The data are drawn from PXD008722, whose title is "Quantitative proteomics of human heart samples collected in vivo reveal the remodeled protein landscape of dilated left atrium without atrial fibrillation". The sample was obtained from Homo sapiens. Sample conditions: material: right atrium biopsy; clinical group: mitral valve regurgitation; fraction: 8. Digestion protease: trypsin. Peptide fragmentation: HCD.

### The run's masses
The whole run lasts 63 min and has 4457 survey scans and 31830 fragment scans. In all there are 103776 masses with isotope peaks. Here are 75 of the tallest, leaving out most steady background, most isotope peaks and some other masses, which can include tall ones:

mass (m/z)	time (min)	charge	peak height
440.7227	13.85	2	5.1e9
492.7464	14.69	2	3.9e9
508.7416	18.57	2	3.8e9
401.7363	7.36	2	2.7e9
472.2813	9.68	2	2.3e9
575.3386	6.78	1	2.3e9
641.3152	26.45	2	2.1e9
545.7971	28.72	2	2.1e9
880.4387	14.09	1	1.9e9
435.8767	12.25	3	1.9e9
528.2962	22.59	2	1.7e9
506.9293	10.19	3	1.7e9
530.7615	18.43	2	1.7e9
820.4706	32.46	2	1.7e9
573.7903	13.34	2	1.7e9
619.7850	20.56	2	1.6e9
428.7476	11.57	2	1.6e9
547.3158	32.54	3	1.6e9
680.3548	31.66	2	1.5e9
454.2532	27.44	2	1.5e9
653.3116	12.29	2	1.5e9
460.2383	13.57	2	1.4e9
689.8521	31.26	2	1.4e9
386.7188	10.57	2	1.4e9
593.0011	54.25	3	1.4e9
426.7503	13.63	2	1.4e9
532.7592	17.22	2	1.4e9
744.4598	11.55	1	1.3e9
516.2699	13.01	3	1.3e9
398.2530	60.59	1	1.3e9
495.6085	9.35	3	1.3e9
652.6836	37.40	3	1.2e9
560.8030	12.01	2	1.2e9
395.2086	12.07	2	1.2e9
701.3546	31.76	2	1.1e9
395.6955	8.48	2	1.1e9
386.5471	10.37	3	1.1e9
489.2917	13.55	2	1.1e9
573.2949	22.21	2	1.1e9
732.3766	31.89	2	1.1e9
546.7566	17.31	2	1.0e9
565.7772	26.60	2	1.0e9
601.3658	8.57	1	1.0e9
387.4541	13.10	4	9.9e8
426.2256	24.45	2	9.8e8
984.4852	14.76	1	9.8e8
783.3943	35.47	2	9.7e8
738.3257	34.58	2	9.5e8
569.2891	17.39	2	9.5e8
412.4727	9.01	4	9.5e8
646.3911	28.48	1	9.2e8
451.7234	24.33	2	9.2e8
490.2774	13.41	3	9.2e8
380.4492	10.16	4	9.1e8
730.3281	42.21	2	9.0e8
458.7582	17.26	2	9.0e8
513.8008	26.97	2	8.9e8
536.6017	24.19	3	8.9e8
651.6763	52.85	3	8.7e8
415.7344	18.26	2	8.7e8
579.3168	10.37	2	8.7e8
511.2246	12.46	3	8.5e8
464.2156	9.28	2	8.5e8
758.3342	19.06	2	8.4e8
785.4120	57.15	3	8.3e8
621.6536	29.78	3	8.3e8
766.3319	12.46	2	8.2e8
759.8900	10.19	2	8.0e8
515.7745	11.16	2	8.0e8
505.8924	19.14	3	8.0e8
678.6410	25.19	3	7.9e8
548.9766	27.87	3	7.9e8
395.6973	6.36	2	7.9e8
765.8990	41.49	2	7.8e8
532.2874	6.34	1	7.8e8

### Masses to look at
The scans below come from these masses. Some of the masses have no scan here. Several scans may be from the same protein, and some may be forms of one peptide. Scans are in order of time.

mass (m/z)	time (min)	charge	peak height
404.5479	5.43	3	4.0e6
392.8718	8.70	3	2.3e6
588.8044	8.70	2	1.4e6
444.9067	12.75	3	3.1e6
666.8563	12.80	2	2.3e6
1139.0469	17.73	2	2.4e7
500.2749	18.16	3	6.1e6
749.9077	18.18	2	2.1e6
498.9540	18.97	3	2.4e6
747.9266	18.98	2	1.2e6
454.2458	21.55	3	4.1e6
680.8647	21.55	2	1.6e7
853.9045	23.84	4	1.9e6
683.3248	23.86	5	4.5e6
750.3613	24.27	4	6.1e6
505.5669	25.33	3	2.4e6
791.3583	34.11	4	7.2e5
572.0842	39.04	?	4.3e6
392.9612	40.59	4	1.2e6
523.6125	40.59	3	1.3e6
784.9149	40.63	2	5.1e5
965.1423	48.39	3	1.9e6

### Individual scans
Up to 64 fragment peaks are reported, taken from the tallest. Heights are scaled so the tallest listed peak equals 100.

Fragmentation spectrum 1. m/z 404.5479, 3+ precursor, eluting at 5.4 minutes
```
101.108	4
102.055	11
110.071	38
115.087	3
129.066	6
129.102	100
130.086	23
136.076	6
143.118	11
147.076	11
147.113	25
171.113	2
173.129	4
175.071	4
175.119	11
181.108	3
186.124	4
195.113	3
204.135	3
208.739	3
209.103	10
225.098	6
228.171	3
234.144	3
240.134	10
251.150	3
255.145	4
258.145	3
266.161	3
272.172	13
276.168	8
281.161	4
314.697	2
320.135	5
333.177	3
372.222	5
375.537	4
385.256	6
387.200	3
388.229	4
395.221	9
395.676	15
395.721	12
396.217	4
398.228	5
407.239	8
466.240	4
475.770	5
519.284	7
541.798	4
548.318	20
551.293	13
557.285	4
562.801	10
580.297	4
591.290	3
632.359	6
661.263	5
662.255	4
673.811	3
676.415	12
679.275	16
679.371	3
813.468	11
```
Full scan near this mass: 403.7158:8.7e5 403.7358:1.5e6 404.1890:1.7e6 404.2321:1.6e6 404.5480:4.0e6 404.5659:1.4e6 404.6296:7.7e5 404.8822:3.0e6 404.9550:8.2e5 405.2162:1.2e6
What each peak is: y1 175.119; y2 272.172; y3 385.256; y4 548.318; y5 676.415; y6 813.468; y6^2+ 407.239; y7^2+ 475.770; y8^2+ 519.284; y9^2+ 562.801; y9^3+ 375.537; b2 175.071; y2-NH3 255.145; a2 147.076; immonium K 101.108; immonium H 110.071; immonium Y 136.076
ID: SSSHHKYIPR - 0.99
From: Citramalyl-CoA lyase, mitochondrial (CLYBL, Q8N0X4)

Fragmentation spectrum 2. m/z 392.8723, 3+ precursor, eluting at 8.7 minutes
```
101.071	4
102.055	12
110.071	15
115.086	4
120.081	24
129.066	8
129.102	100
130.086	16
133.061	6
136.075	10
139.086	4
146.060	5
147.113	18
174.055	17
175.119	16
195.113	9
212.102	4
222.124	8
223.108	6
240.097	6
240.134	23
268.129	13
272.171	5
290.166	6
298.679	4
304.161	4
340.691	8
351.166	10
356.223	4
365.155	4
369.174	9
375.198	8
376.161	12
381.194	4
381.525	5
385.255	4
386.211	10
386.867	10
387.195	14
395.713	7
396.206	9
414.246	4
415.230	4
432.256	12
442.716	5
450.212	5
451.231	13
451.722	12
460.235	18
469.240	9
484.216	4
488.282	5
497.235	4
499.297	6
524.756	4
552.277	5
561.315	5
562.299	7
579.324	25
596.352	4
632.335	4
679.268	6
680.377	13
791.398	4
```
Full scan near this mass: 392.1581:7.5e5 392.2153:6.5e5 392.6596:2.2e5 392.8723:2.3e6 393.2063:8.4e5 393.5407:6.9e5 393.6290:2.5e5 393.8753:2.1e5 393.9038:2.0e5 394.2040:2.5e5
What each peak is: y1 147.113; y3 432.256; y4 579.324; y4^2+ 290.166; y5 680.377; y5^2+ 340.691; y7^2+ 469.240; b2 240.134; b3 369.174; b4 497.235; b7^2+ 451.231; y1-H2O 129.102; y1-NH3 130.086; y3-H2O 414.246; y3-NH3 415.230; y4-H2O 561.315; y4-NH3 562.299; y6-NH3 791.398; y6-H2O^2+ 395.713; y6-NH3^2+ 396.206; y7-H2O^2+ 460.235; b2-H2O 222.124; b2-NH3 223.108; b3-H2O 351.166; b7-NH3^2+ 442.716; parent-H2O^3+ 386.867; parent-NH3^3+ 387.195; immonium Q 101.071; immonium E 102.055; immonium F 120.081
ID: [Gln->pyro-Glu]-QKEQTFREK - 0.99
From: 2-hydroxyacyl-CoA lyase 2 (ILVBL, A1L0T0)

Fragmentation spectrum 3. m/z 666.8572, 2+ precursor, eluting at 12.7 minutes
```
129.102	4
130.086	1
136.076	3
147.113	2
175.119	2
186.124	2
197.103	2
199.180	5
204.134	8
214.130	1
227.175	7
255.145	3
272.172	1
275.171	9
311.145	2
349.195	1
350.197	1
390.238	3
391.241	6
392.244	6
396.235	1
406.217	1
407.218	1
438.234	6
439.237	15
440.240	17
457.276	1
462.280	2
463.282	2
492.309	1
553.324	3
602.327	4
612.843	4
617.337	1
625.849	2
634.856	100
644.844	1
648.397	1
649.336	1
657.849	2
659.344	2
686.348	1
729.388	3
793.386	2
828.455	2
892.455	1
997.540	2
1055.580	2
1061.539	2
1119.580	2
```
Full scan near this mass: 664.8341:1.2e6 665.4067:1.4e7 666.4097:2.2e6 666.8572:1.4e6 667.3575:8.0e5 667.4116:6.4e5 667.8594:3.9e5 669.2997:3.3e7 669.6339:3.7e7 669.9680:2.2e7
What each peak is: y1 175.119; y2 272.172; y7 793.386; y8 892.455; y10 1119.580; b2 214.130; b10 1061.539; y2-NH3 255.145; y7-CH4SO 729.388; y8-CH4SO 828.455; y10-CH4SO 1055.580; b2-NH3 197.103; b3-NH3 311.145; b10-CH4SO 997.540; parent-CH4SO^2+ 634.856; parent-H2O^2+ 657.849
ID: GRNLVTM[Oxidation]TTAPR - 0.90
From: Amine oxidase [copper-containing] 3 (AOC3, Q16853)

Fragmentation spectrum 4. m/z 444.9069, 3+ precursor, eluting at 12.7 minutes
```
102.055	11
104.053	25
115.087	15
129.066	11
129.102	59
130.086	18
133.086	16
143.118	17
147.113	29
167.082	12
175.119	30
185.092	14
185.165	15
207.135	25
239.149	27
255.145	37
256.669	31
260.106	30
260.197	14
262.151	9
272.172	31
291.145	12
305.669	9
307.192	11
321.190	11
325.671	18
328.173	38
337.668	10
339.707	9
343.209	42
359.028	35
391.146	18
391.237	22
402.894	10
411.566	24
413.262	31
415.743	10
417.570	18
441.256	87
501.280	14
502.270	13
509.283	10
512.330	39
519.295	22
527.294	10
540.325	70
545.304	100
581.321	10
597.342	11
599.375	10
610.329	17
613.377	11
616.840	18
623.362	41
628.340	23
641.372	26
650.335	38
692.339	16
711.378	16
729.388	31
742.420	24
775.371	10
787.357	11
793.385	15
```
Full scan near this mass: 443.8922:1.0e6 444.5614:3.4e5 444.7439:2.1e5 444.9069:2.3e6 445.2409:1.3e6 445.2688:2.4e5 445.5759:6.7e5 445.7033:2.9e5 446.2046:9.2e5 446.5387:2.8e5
The same neutral mass as scan 3, in a different charge state and at about the same time. Shared peaks include scan 3's y1, y2 and y7.
What each peak is: y1 175.119; y2 272.172; y3 343.209; y5 545.304; y6 692.339; y7 793.385; b3 328.173; b4 441.256; b5 540.325; b6 641.372; b6^2+ 321.190; y2-NH3 255.145; y5-H2O 527.294; y6-CH4SO 628.340; y6-H2O^2+ 337.668; y7-CH4SO 729.388; y7-H2O 775.371; b5-NH3^2+ 262.151; b6-H2O 623.362; a4 413.262; a5 512.330; a6 613.377; immonium M 104.053
ID: GRNLVTM[Oxidation]TTAPR - 0.99
From: Amine oxidase [copper-containing] 3 (AOC3, Q16853)

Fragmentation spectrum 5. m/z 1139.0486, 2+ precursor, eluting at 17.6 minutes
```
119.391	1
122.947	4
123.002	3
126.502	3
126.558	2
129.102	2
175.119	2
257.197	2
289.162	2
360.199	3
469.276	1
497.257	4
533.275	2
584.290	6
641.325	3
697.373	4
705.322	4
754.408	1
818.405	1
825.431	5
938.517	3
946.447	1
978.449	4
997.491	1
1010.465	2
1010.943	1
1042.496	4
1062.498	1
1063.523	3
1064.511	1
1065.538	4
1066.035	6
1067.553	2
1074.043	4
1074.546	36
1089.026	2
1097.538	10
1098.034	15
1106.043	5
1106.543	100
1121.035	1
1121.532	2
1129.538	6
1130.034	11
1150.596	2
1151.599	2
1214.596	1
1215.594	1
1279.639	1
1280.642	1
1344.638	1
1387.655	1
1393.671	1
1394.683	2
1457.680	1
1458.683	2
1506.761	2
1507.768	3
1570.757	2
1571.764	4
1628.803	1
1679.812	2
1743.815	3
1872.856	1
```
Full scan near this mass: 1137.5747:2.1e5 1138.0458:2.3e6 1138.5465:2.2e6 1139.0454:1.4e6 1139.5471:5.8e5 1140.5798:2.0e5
What each peak is: no ion series assigned
ID: no confident match

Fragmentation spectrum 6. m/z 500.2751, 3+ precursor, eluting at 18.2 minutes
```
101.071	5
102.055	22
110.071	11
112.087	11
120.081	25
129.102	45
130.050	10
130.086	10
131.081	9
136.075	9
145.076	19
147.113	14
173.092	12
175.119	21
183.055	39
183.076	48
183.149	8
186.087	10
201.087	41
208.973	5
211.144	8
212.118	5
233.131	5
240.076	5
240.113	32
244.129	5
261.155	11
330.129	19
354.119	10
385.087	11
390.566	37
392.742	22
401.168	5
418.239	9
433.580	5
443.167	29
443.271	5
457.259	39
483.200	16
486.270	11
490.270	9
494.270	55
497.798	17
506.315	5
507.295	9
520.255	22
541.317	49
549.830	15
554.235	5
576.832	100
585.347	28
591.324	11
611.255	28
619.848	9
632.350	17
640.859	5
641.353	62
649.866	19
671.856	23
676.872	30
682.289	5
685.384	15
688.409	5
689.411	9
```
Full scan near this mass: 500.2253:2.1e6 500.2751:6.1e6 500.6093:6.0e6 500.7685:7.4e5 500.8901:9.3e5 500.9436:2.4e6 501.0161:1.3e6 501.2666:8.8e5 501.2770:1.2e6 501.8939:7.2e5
What each peak is: y1 175.119; y4 418.239; y7^2+ 392.742; y9^2+ 506.315; y10^2+ 549.830; y11^2+ 585.347; y11^3+ 390.566; y12^2+ 649.866; y12^3+ 433.580; y13^2+ 685.384; y13^3+ 457.259; b1 130.050; b2 201.087; b3 330.129; b4 401.168; y9-NH3^2+ 497.798; y10-NH3^2+ 541.317; y11-NH3^2+ 576.832; y12-H2O^2+ 640.859; y12-NH3^2+ 641.353; y13-NH3^2+ 676.872; b2-H2O 183.076; a1 102.055; a2 173.092; parent-H2O^3+ 494.270; int(PL-CO) 183.149; int(PL) 211.144; int(VGS) 244.129; immonium R-NH3 112.087
ID: [Acetyl]-SAEASARPLRVGSR - 0.99
From: Dynactin subunit 1 (DCTN1, Q14203)

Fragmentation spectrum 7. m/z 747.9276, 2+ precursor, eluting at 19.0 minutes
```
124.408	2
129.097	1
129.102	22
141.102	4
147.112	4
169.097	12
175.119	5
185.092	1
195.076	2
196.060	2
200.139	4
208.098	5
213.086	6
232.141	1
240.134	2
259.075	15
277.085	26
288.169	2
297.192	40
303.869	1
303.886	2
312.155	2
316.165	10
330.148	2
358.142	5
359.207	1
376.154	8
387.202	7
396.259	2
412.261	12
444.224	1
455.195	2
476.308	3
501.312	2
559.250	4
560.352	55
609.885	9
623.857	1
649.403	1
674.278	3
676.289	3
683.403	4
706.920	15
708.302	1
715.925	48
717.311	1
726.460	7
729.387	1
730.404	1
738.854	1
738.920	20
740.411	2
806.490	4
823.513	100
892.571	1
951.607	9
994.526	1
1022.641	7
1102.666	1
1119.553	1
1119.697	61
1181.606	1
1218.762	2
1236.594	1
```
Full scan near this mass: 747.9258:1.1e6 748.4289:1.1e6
What each peak is: y1 175.119; y2 232.141; y5 501.312; y7 726.460; y8 823.513; y8^2+ 412.261; y9 951.607; y9^2+ 476.308; y10 1022.641; y11 1119.697; y11^2+ 560.352; y12 1218.762; y12^2+ 609.885; y13^2+ 683.403; b2 277.085; b3 376.154; y8-NH3 806.490; y11-NH3 1102.666; b2-CH4SO 213.086; b2-H2O 259.075; b3-CH4SO 312.155; b3-H2O 358.142; b4-H2O 455.195; parent-CH4SO^2+ 715.925; parent-H2O^2+ 738.920; int(PA-CO) 141.102; int(PA) 169.097; int(AK) 200.139; int(PAK) 297.192; int(VPAK) 396.259
ID: EM[Oxidation]VPAKPPKGLVGR - 0.99
From: 2-hydroxyacyl-CoA lyase 2 (ILVBL, A1L0T0)

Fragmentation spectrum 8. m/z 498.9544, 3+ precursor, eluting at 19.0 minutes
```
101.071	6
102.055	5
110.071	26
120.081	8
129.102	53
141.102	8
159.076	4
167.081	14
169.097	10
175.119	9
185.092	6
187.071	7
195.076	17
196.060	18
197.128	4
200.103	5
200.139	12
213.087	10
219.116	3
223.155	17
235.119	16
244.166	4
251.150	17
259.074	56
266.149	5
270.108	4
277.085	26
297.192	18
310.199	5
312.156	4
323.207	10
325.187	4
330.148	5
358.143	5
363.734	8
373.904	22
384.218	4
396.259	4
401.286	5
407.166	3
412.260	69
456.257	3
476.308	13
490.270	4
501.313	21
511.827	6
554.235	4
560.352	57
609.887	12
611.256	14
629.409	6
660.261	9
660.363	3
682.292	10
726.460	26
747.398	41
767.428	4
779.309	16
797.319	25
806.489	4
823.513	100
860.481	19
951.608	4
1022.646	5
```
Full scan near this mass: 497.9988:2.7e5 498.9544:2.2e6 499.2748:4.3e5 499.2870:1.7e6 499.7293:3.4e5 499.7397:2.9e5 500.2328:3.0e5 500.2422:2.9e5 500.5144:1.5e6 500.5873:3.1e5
The same neutral mass as scan 7, at another charge and at about the same time. The peaks in common include scan 7's y7, y8, y8^2+, y9, y9^2+, y10, y11^2+ and y12^2+.
What each peak is: y1 175.119; y5 501.313; y6 629.409; y7 726.460; y7^2+ 363.734; y8 823.513; y8^2+ 412.260; y9 951.608; y9^2+ 476.308; y10 1022.646; y10^2+ 511.827; y11^2+ 560.352; y11^3+ 373.904; y12^2+ 609.887; b2 277.085; y8-NH3 806.489; b2-CH4SO 213.087; b2-H2O 259.074; b3-CH4SO 312.156; b3-H2O 358.143; a1 102.055; int(PA-CO) 141.102; int(PA) 169.097; int(VP) 197.128; int(AK) 200.139; int(PAK) 297.192; int(KPP) 323.207; int(VPAK) 396.259
ID: EM[Oxidation]VPAKPPKGLVGR - 0.99
From: 2-hydroxyacyl-CoA lyase 2 (ILVBL, A1L0T0)
Likely also present: HLSSGDLLR, charge 2, m/z 499.28; its peaks: b2 251.150; y3 401.286; y6 660.363; y7 747.398; y8 860.481

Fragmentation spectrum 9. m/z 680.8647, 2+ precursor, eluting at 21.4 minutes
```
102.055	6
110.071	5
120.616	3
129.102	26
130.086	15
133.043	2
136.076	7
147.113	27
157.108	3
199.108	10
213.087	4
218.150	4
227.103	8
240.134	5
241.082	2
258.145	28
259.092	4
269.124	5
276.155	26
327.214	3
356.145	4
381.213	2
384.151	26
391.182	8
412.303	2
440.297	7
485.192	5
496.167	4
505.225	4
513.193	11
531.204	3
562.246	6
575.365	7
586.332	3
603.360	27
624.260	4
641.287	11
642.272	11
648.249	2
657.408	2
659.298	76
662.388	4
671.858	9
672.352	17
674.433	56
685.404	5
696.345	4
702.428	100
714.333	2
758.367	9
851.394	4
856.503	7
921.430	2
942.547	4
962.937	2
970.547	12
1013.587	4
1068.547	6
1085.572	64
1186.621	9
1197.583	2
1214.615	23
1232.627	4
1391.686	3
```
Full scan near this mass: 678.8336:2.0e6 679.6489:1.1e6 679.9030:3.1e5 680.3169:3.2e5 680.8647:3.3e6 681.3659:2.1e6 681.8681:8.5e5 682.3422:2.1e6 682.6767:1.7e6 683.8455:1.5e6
What each peak is: y1 147.113; y2 276.155; y3 391.182; y4 505.225; y5 562.246; y6 659.298; y7 758.367; y8 921.430; b3 327.214; b4 440.297; b5 603.360; b6 702.428; b8 856.503; b9 970.547; b10 1085.572; b11 1214.615; y1-H2O 129.102; y1-NH3 130.086; y2-H2O 258.145; y6-H2O 641.287; y6-NH3 642.272; b5-NH3 586.332; b6-NH3 685.404; b10-NH3 1068.547; b11-NH3 1197.583; a4 412.303; a5 575.365; a6 674.433; a9 942.547; a11 1186.621; parent-H2O^2+ 671.858; parent-NH3^2+ 672.352; int(PGN) 269.124; int(PGND) 384.151; int(PGNDE) 513.193; immonium E 102.055; immonium Y 136.076
ID: RAVLYVPGNDEK - 0.99
From: Citramalyl-CoA lyase, mitochondrial (CLYBL, Q8N0X4)

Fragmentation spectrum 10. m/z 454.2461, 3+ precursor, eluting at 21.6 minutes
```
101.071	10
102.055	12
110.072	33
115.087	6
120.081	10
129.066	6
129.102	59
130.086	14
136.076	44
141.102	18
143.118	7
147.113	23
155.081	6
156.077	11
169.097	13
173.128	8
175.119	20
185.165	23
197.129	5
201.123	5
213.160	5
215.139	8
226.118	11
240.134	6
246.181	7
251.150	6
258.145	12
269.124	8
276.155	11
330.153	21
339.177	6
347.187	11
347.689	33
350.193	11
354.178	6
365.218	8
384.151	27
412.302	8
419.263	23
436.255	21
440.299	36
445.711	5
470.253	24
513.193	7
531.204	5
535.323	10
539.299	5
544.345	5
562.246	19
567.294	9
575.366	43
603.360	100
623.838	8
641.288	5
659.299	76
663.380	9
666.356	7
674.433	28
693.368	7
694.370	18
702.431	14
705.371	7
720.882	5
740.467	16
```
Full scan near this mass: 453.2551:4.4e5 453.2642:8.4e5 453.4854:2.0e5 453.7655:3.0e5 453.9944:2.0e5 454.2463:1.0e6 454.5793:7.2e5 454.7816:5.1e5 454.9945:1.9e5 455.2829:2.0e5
The same neutral mass as scan 9, in a different charge state and at about the same time. The peaks in common include that scan's b4, b5, b6, y1, y2, y5 and y6.
What each peak is: y1 147.113; y2 276.155; y5 562.246; y6 659.299; y6^2+ 330.153; y10^2+ 567.294; b4 440.299; b5 603.360; b6 702.431; y1-H2O 129.102; y1-NH3 130.086; y2-H2O 258.145; y6-H2O 641.288; a4 412.302; a5 575.366; a6 674.433; int(PGN) 269.124; int(PGND) 384.151; int(PGNDE) 513.193; immonium E 102.055; immonium Y 136.076
ID: RAVLYVPGNDEK - 0.99
From: Citramalyl-CoA lyase, mitochondrial (CLYBL, Q8N0X4)

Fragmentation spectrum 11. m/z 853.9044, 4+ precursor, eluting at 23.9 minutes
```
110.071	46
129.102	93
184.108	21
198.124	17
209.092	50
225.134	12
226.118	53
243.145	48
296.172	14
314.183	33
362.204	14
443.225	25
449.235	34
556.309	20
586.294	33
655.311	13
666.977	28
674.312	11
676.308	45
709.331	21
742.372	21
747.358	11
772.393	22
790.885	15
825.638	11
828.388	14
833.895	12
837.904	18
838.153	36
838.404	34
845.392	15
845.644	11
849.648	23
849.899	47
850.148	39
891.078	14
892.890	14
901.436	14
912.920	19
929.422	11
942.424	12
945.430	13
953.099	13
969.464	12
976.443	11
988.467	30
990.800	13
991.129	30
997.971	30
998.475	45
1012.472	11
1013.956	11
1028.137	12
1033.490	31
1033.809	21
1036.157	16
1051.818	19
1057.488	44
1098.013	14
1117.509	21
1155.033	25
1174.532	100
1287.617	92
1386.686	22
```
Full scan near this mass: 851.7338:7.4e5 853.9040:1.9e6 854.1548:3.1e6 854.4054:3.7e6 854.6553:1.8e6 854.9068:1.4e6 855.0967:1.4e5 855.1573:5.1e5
What each peak is: y4 362.204; y5 449.235; y6 586.294; y8 772.393; y9 901.436; y10 988.467; y11 1117.509; y12 1174.532; y13 1287.617; y14 1386.686; y16^2+ 790.885; y18^2+ 912.920; y19^2+ 969.464; y20^2+ 997.971; y21^2+ 1033.490; y22^2+ 1098.013; y23^2+ 1155.033; y26^3+ 891.078; y27^3+ 929.422; y28^3+ 953.099; y29^3+ 990.800; y30^3+ 1033.809; y31^3+ 1057.488; b2 243.145; b3 314.183; b4 443.225; b5 556.309; b7 742.372; b9 976.443; b12^2+ 674.312; b18^2+ 945.430; b19^2+ 1013.956; b19^3+ 676.308; b20^3+ 709.331; y1-H2O 129.102; b2-H2O 225.134; b2-NH3 226.118; b3-H2O 296.172; parent-CH4SO^4+ 837.904; parent-NH3^4+ 849.648; immonium H 110.071; parent-CH4SO^4+ iso1 838.153; parent-CH4SO^4+ iso2 838.404; parent-NH3^4+ iso1 849.899; parent-NH3^4+ iso2 850.148; y29^3+ iso1 991.129; y20^2+ iso1 998.475
ID: NKAELADSM[Oxidation]KNEAGIDEGHVIGESESVHSGASK - 0.99
From: Isoform 4 of Microtubule-associated protein 4 (MAP4, P27816-4)

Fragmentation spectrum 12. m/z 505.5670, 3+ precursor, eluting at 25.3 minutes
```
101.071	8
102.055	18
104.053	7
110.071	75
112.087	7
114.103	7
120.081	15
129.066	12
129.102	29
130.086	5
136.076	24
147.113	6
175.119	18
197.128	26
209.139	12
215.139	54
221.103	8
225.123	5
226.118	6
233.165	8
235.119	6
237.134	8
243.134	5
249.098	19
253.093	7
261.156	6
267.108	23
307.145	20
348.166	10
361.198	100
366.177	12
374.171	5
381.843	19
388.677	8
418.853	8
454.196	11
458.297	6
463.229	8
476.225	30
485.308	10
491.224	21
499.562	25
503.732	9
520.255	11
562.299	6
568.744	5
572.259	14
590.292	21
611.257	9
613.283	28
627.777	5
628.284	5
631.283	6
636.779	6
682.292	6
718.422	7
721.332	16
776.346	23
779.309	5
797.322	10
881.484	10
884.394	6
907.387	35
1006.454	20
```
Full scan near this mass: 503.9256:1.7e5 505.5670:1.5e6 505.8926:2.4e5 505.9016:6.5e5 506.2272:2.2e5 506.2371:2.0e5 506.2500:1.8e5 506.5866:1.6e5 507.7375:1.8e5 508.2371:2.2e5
What each peak is: y1 175.119; y2 361.198; y3 476.225; y4 613.283; y4^2+ 307.145; y5 776.346; y5^2+ 388.677; y6 907.387; y6^2+ 454.196; y7 1006.454; y7^2+ 503.732; y8^2+ 572.259; y8^3+ 381.843; y9^2+ 636.779; b2 243.134; y9-H2O^2+ 627.777; b2-H2O 225.123; b4-H2O 491.224; b5-H2O 590.292; b6-H2O 721.332; b7-H2O 884.394; b9-H2O^2+ 568.744; a1 102.055; a2 215.139; parent-H2O^3+ 499.562; int(HV-CO) 209.139; int(HV) 237.134; int(EH-H2O) 249.098; int(HD) 253.093; int(EH) 267.108; int(EHV-H2O) 348.166; int(EHV) 366.177; immonium M 104.053; immonium H 110.071; immonium R-NH3 112.087; immonium Y 136.076; y9-H2O^2+ iso1 628.284
ID: EIEHVMYHDWR - 0.99
From: Small ribosomal subunit protein mS34 (MRPS34, P82930)

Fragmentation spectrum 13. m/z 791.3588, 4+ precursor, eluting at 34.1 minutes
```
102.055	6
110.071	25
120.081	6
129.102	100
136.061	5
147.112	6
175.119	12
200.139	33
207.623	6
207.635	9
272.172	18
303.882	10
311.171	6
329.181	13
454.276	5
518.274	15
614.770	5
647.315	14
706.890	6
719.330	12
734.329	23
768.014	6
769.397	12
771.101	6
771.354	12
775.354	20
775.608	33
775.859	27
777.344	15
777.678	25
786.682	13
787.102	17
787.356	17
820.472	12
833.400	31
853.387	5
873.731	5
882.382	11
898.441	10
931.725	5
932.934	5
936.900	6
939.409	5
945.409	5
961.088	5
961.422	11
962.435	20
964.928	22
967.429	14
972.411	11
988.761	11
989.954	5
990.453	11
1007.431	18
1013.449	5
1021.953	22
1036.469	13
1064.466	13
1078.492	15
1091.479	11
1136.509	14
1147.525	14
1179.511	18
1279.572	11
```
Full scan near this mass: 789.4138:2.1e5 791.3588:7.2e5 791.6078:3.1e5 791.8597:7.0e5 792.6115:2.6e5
What each peak is: y1 175.119; y2 272.172; y4 518.274; y5 647.315; y6 833.400; y7 962.435; y8 1091.479; y9^2+ 614.770; y15^2+ 964.928; y16^2+ 1021.953; y17^2+ 1078.492; y17^3+ 719.330; y19^2+ 1179.511; y19^3+ 786.682; y21^2+ 1279.572; y21^3+ 853.387; y23^3+ 945.409; b2 200.139; b3 329.181; b9 1007.431; b18^2+ 1036.469; b19^3+ 734.329; b20^3+ 777.344; b22^3+ 882.382; y4-CH4SO 454.276; y6-CH4SO 769.397; y7-CH4SO 898.441; y15-CH4SO^2+ 932.934; y16-CH4SO^2+ 989.954; y19-CH4SO^2+ 1147.525; b3-H2O 311.171; b7-H2O 787.356; parent-CH4SO^4+ 775.354; parent-NH3^4+ 787.102; immonium E 102.055; immonium H 110.071; parent-CH4SO^4+ iso1 775.608; parent-CH4SO^4+ iso2 775.859; b20^3+ iso1 777.678; y16-CH4SO^2+ iso1 990.453
ID: AKEEM[Oxidation]SLSDLNSQDRVDHEEWEM[Oxidation]VPR - 0.99
From: Starch-binding domain-containing protein 1 (STBD1, O95210)

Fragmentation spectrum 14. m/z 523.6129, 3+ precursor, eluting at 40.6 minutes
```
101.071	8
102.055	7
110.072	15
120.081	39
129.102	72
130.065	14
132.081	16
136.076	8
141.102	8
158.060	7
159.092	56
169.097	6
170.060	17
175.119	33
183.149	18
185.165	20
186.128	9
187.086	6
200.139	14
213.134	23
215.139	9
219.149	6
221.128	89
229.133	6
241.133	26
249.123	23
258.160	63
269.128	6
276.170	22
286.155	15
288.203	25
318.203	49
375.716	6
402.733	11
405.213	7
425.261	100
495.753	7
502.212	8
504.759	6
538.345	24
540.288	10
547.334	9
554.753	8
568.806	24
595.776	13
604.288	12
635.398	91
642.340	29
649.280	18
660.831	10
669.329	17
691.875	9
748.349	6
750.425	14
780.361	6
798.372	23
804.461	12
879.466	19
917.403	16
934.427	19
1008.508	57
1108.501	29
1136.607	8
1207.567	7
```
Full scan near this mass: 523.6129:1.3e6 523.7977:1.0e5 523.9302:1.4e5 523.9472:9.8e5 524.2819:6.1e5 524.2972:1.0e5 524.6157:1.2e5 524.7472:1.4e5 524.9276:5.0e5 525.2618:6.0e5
What each peak is: y1 175.119; y2 288.203; y3 425.261; y3^2+ 213.134; y4 538.345; y5 635.398; y5^2+ 318.203; y6 750.425; y6^2+ 375.716; y7 879.466; y8 1008.508; y8^2+ 504.759; y9 1136.607; y9^2+ 568.806; y10^2+ 642.340; y11^2+ 691.875; b2 286.155; b7 934.427; y8-H2O^2+ 495.753; b7-NH3 917.403; a2 258.160; int(FK) 276.170; int(FKE) 405.213; int(KEED) 502.212; immonium E 102.055; immonium H 110.072; immonium F 120.081; immonium W 159.092
ID: WVFKEEDPIHLR - 0.99
From: Low affinity immunoglobulin gamma Fc region receptor III-B (FCGR3B, O75015) (or a close relative)

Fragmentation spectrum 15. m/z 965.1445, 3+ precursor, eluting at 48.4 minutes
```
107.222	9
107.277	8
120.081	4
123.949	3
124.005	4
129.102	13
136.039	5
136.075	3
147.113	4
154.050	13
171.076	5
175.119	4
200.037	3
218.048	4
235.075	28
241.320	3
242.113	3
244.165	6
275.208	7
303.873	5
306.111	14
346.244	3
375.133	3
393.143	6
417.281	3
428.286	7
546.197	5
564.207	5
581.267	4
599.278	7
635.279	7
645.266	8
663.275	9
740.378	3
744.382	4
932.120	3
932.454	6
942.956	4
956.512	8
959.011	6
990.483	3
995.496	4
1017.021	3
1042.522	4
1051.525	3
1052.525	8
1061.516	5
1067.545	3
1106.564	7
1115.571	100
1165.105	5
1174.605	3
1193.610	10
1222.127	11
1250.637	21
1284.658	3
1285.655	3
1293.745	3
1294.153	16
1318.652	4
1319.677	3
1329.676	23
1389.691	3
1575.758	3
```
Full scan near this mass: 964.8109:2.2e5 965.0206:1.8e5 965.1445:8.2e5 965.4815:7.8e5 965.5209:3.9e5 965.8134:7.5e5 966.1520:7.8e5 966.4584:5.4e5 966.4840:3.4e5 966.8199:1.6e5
What each peak is: no ion series assigned
ID: no reliable match

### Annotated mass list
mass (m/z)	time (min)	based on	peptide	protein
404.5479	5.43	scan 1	SSSHHKYIPR	CLYBL
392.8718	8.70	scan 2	[Gln->pyro-Glu]-QKEQTFREK	ILVBL
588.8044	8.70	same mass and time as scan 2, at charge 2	[Gln->pyro-Glu]-QKEQTFREK	ILVBL
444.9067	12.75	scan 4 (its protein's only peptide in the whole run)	GRNLVTM[Oxidation]TTAPR	AOC3 (rests on one peptide)
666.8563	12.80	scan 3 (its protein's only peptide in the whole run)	GRNLVTM[Oxidation]TTAPR	AOC3 (rests on one peptide)
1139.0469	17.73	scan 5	unknown	-
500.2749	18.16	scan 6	[Acetyl]-SAEASARPLRVGSR	DCTN1
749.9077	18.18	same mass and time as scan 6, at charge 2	[Acetyl]-SAEASARPLRVGSR	DCTN1
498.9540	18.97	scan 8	EM[Oxidation]VPAKPPKGLVGR	ILVBL
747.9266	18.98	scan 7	EM[Oxidation]VPAKPPKGLVGR	ILVBL
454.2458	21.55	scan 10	RAVLYVPGNDEK	CLYBL
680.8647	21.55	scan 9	RAVLYVPGNDEK	CLYBL
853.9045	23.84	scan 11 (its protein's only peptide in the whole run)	NKAELADSM[Oxidation]KNEAGIDEGHVIGESESVHSGASK	MAP4 (rests on one peptide)
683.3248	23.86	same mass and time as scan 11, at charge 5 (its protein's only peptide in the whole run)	NKAELADSM[Oxidation]KNEAGIDEGHVIGESESVHSGASK	MAP4 (rests on one peptide)
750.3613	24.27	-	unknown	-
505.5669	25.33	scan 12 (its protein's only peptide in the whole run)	EIEHVMYHDWR	MRPS34 (rests on one peptide)
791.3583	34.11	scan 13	AKEEM[Oxidation]SLSDLNSQDRVDHEEWEM[Oxidation]VPR	STBD1
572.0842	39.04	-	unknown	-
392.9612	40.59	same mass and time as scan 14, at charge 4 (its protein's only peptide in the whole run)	WVFKEEDPIHLR	FCGR3B (or a close relative) (rests on one peptide)
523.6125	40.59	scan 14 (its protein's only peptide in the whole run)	WVFKEEDPIHLR	FCGR3B (or a close relative) (rests on one peptide)
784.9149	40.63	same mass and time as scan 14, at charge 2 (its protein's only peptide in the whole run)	WVFKEEDPIHLR	FCGR3B (or a close relative) (rests on one peptide)
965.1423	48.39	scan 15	unknown	-

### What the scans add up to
- Scans 1, 9 and 10: 2 peptides of Citramalyl-CoA lyase, mitochondrial (CLYBL, Q8N0X4). These scans cover residues 36-57 of its 340 residues.
- Scans 2, 7 and 8: 2 peptides of 2-hydroxyacyl-CoA lyase 2 (ILVBL, A1L0T0). These scans cover residues 222-235 and 428-436 of its 632 residues.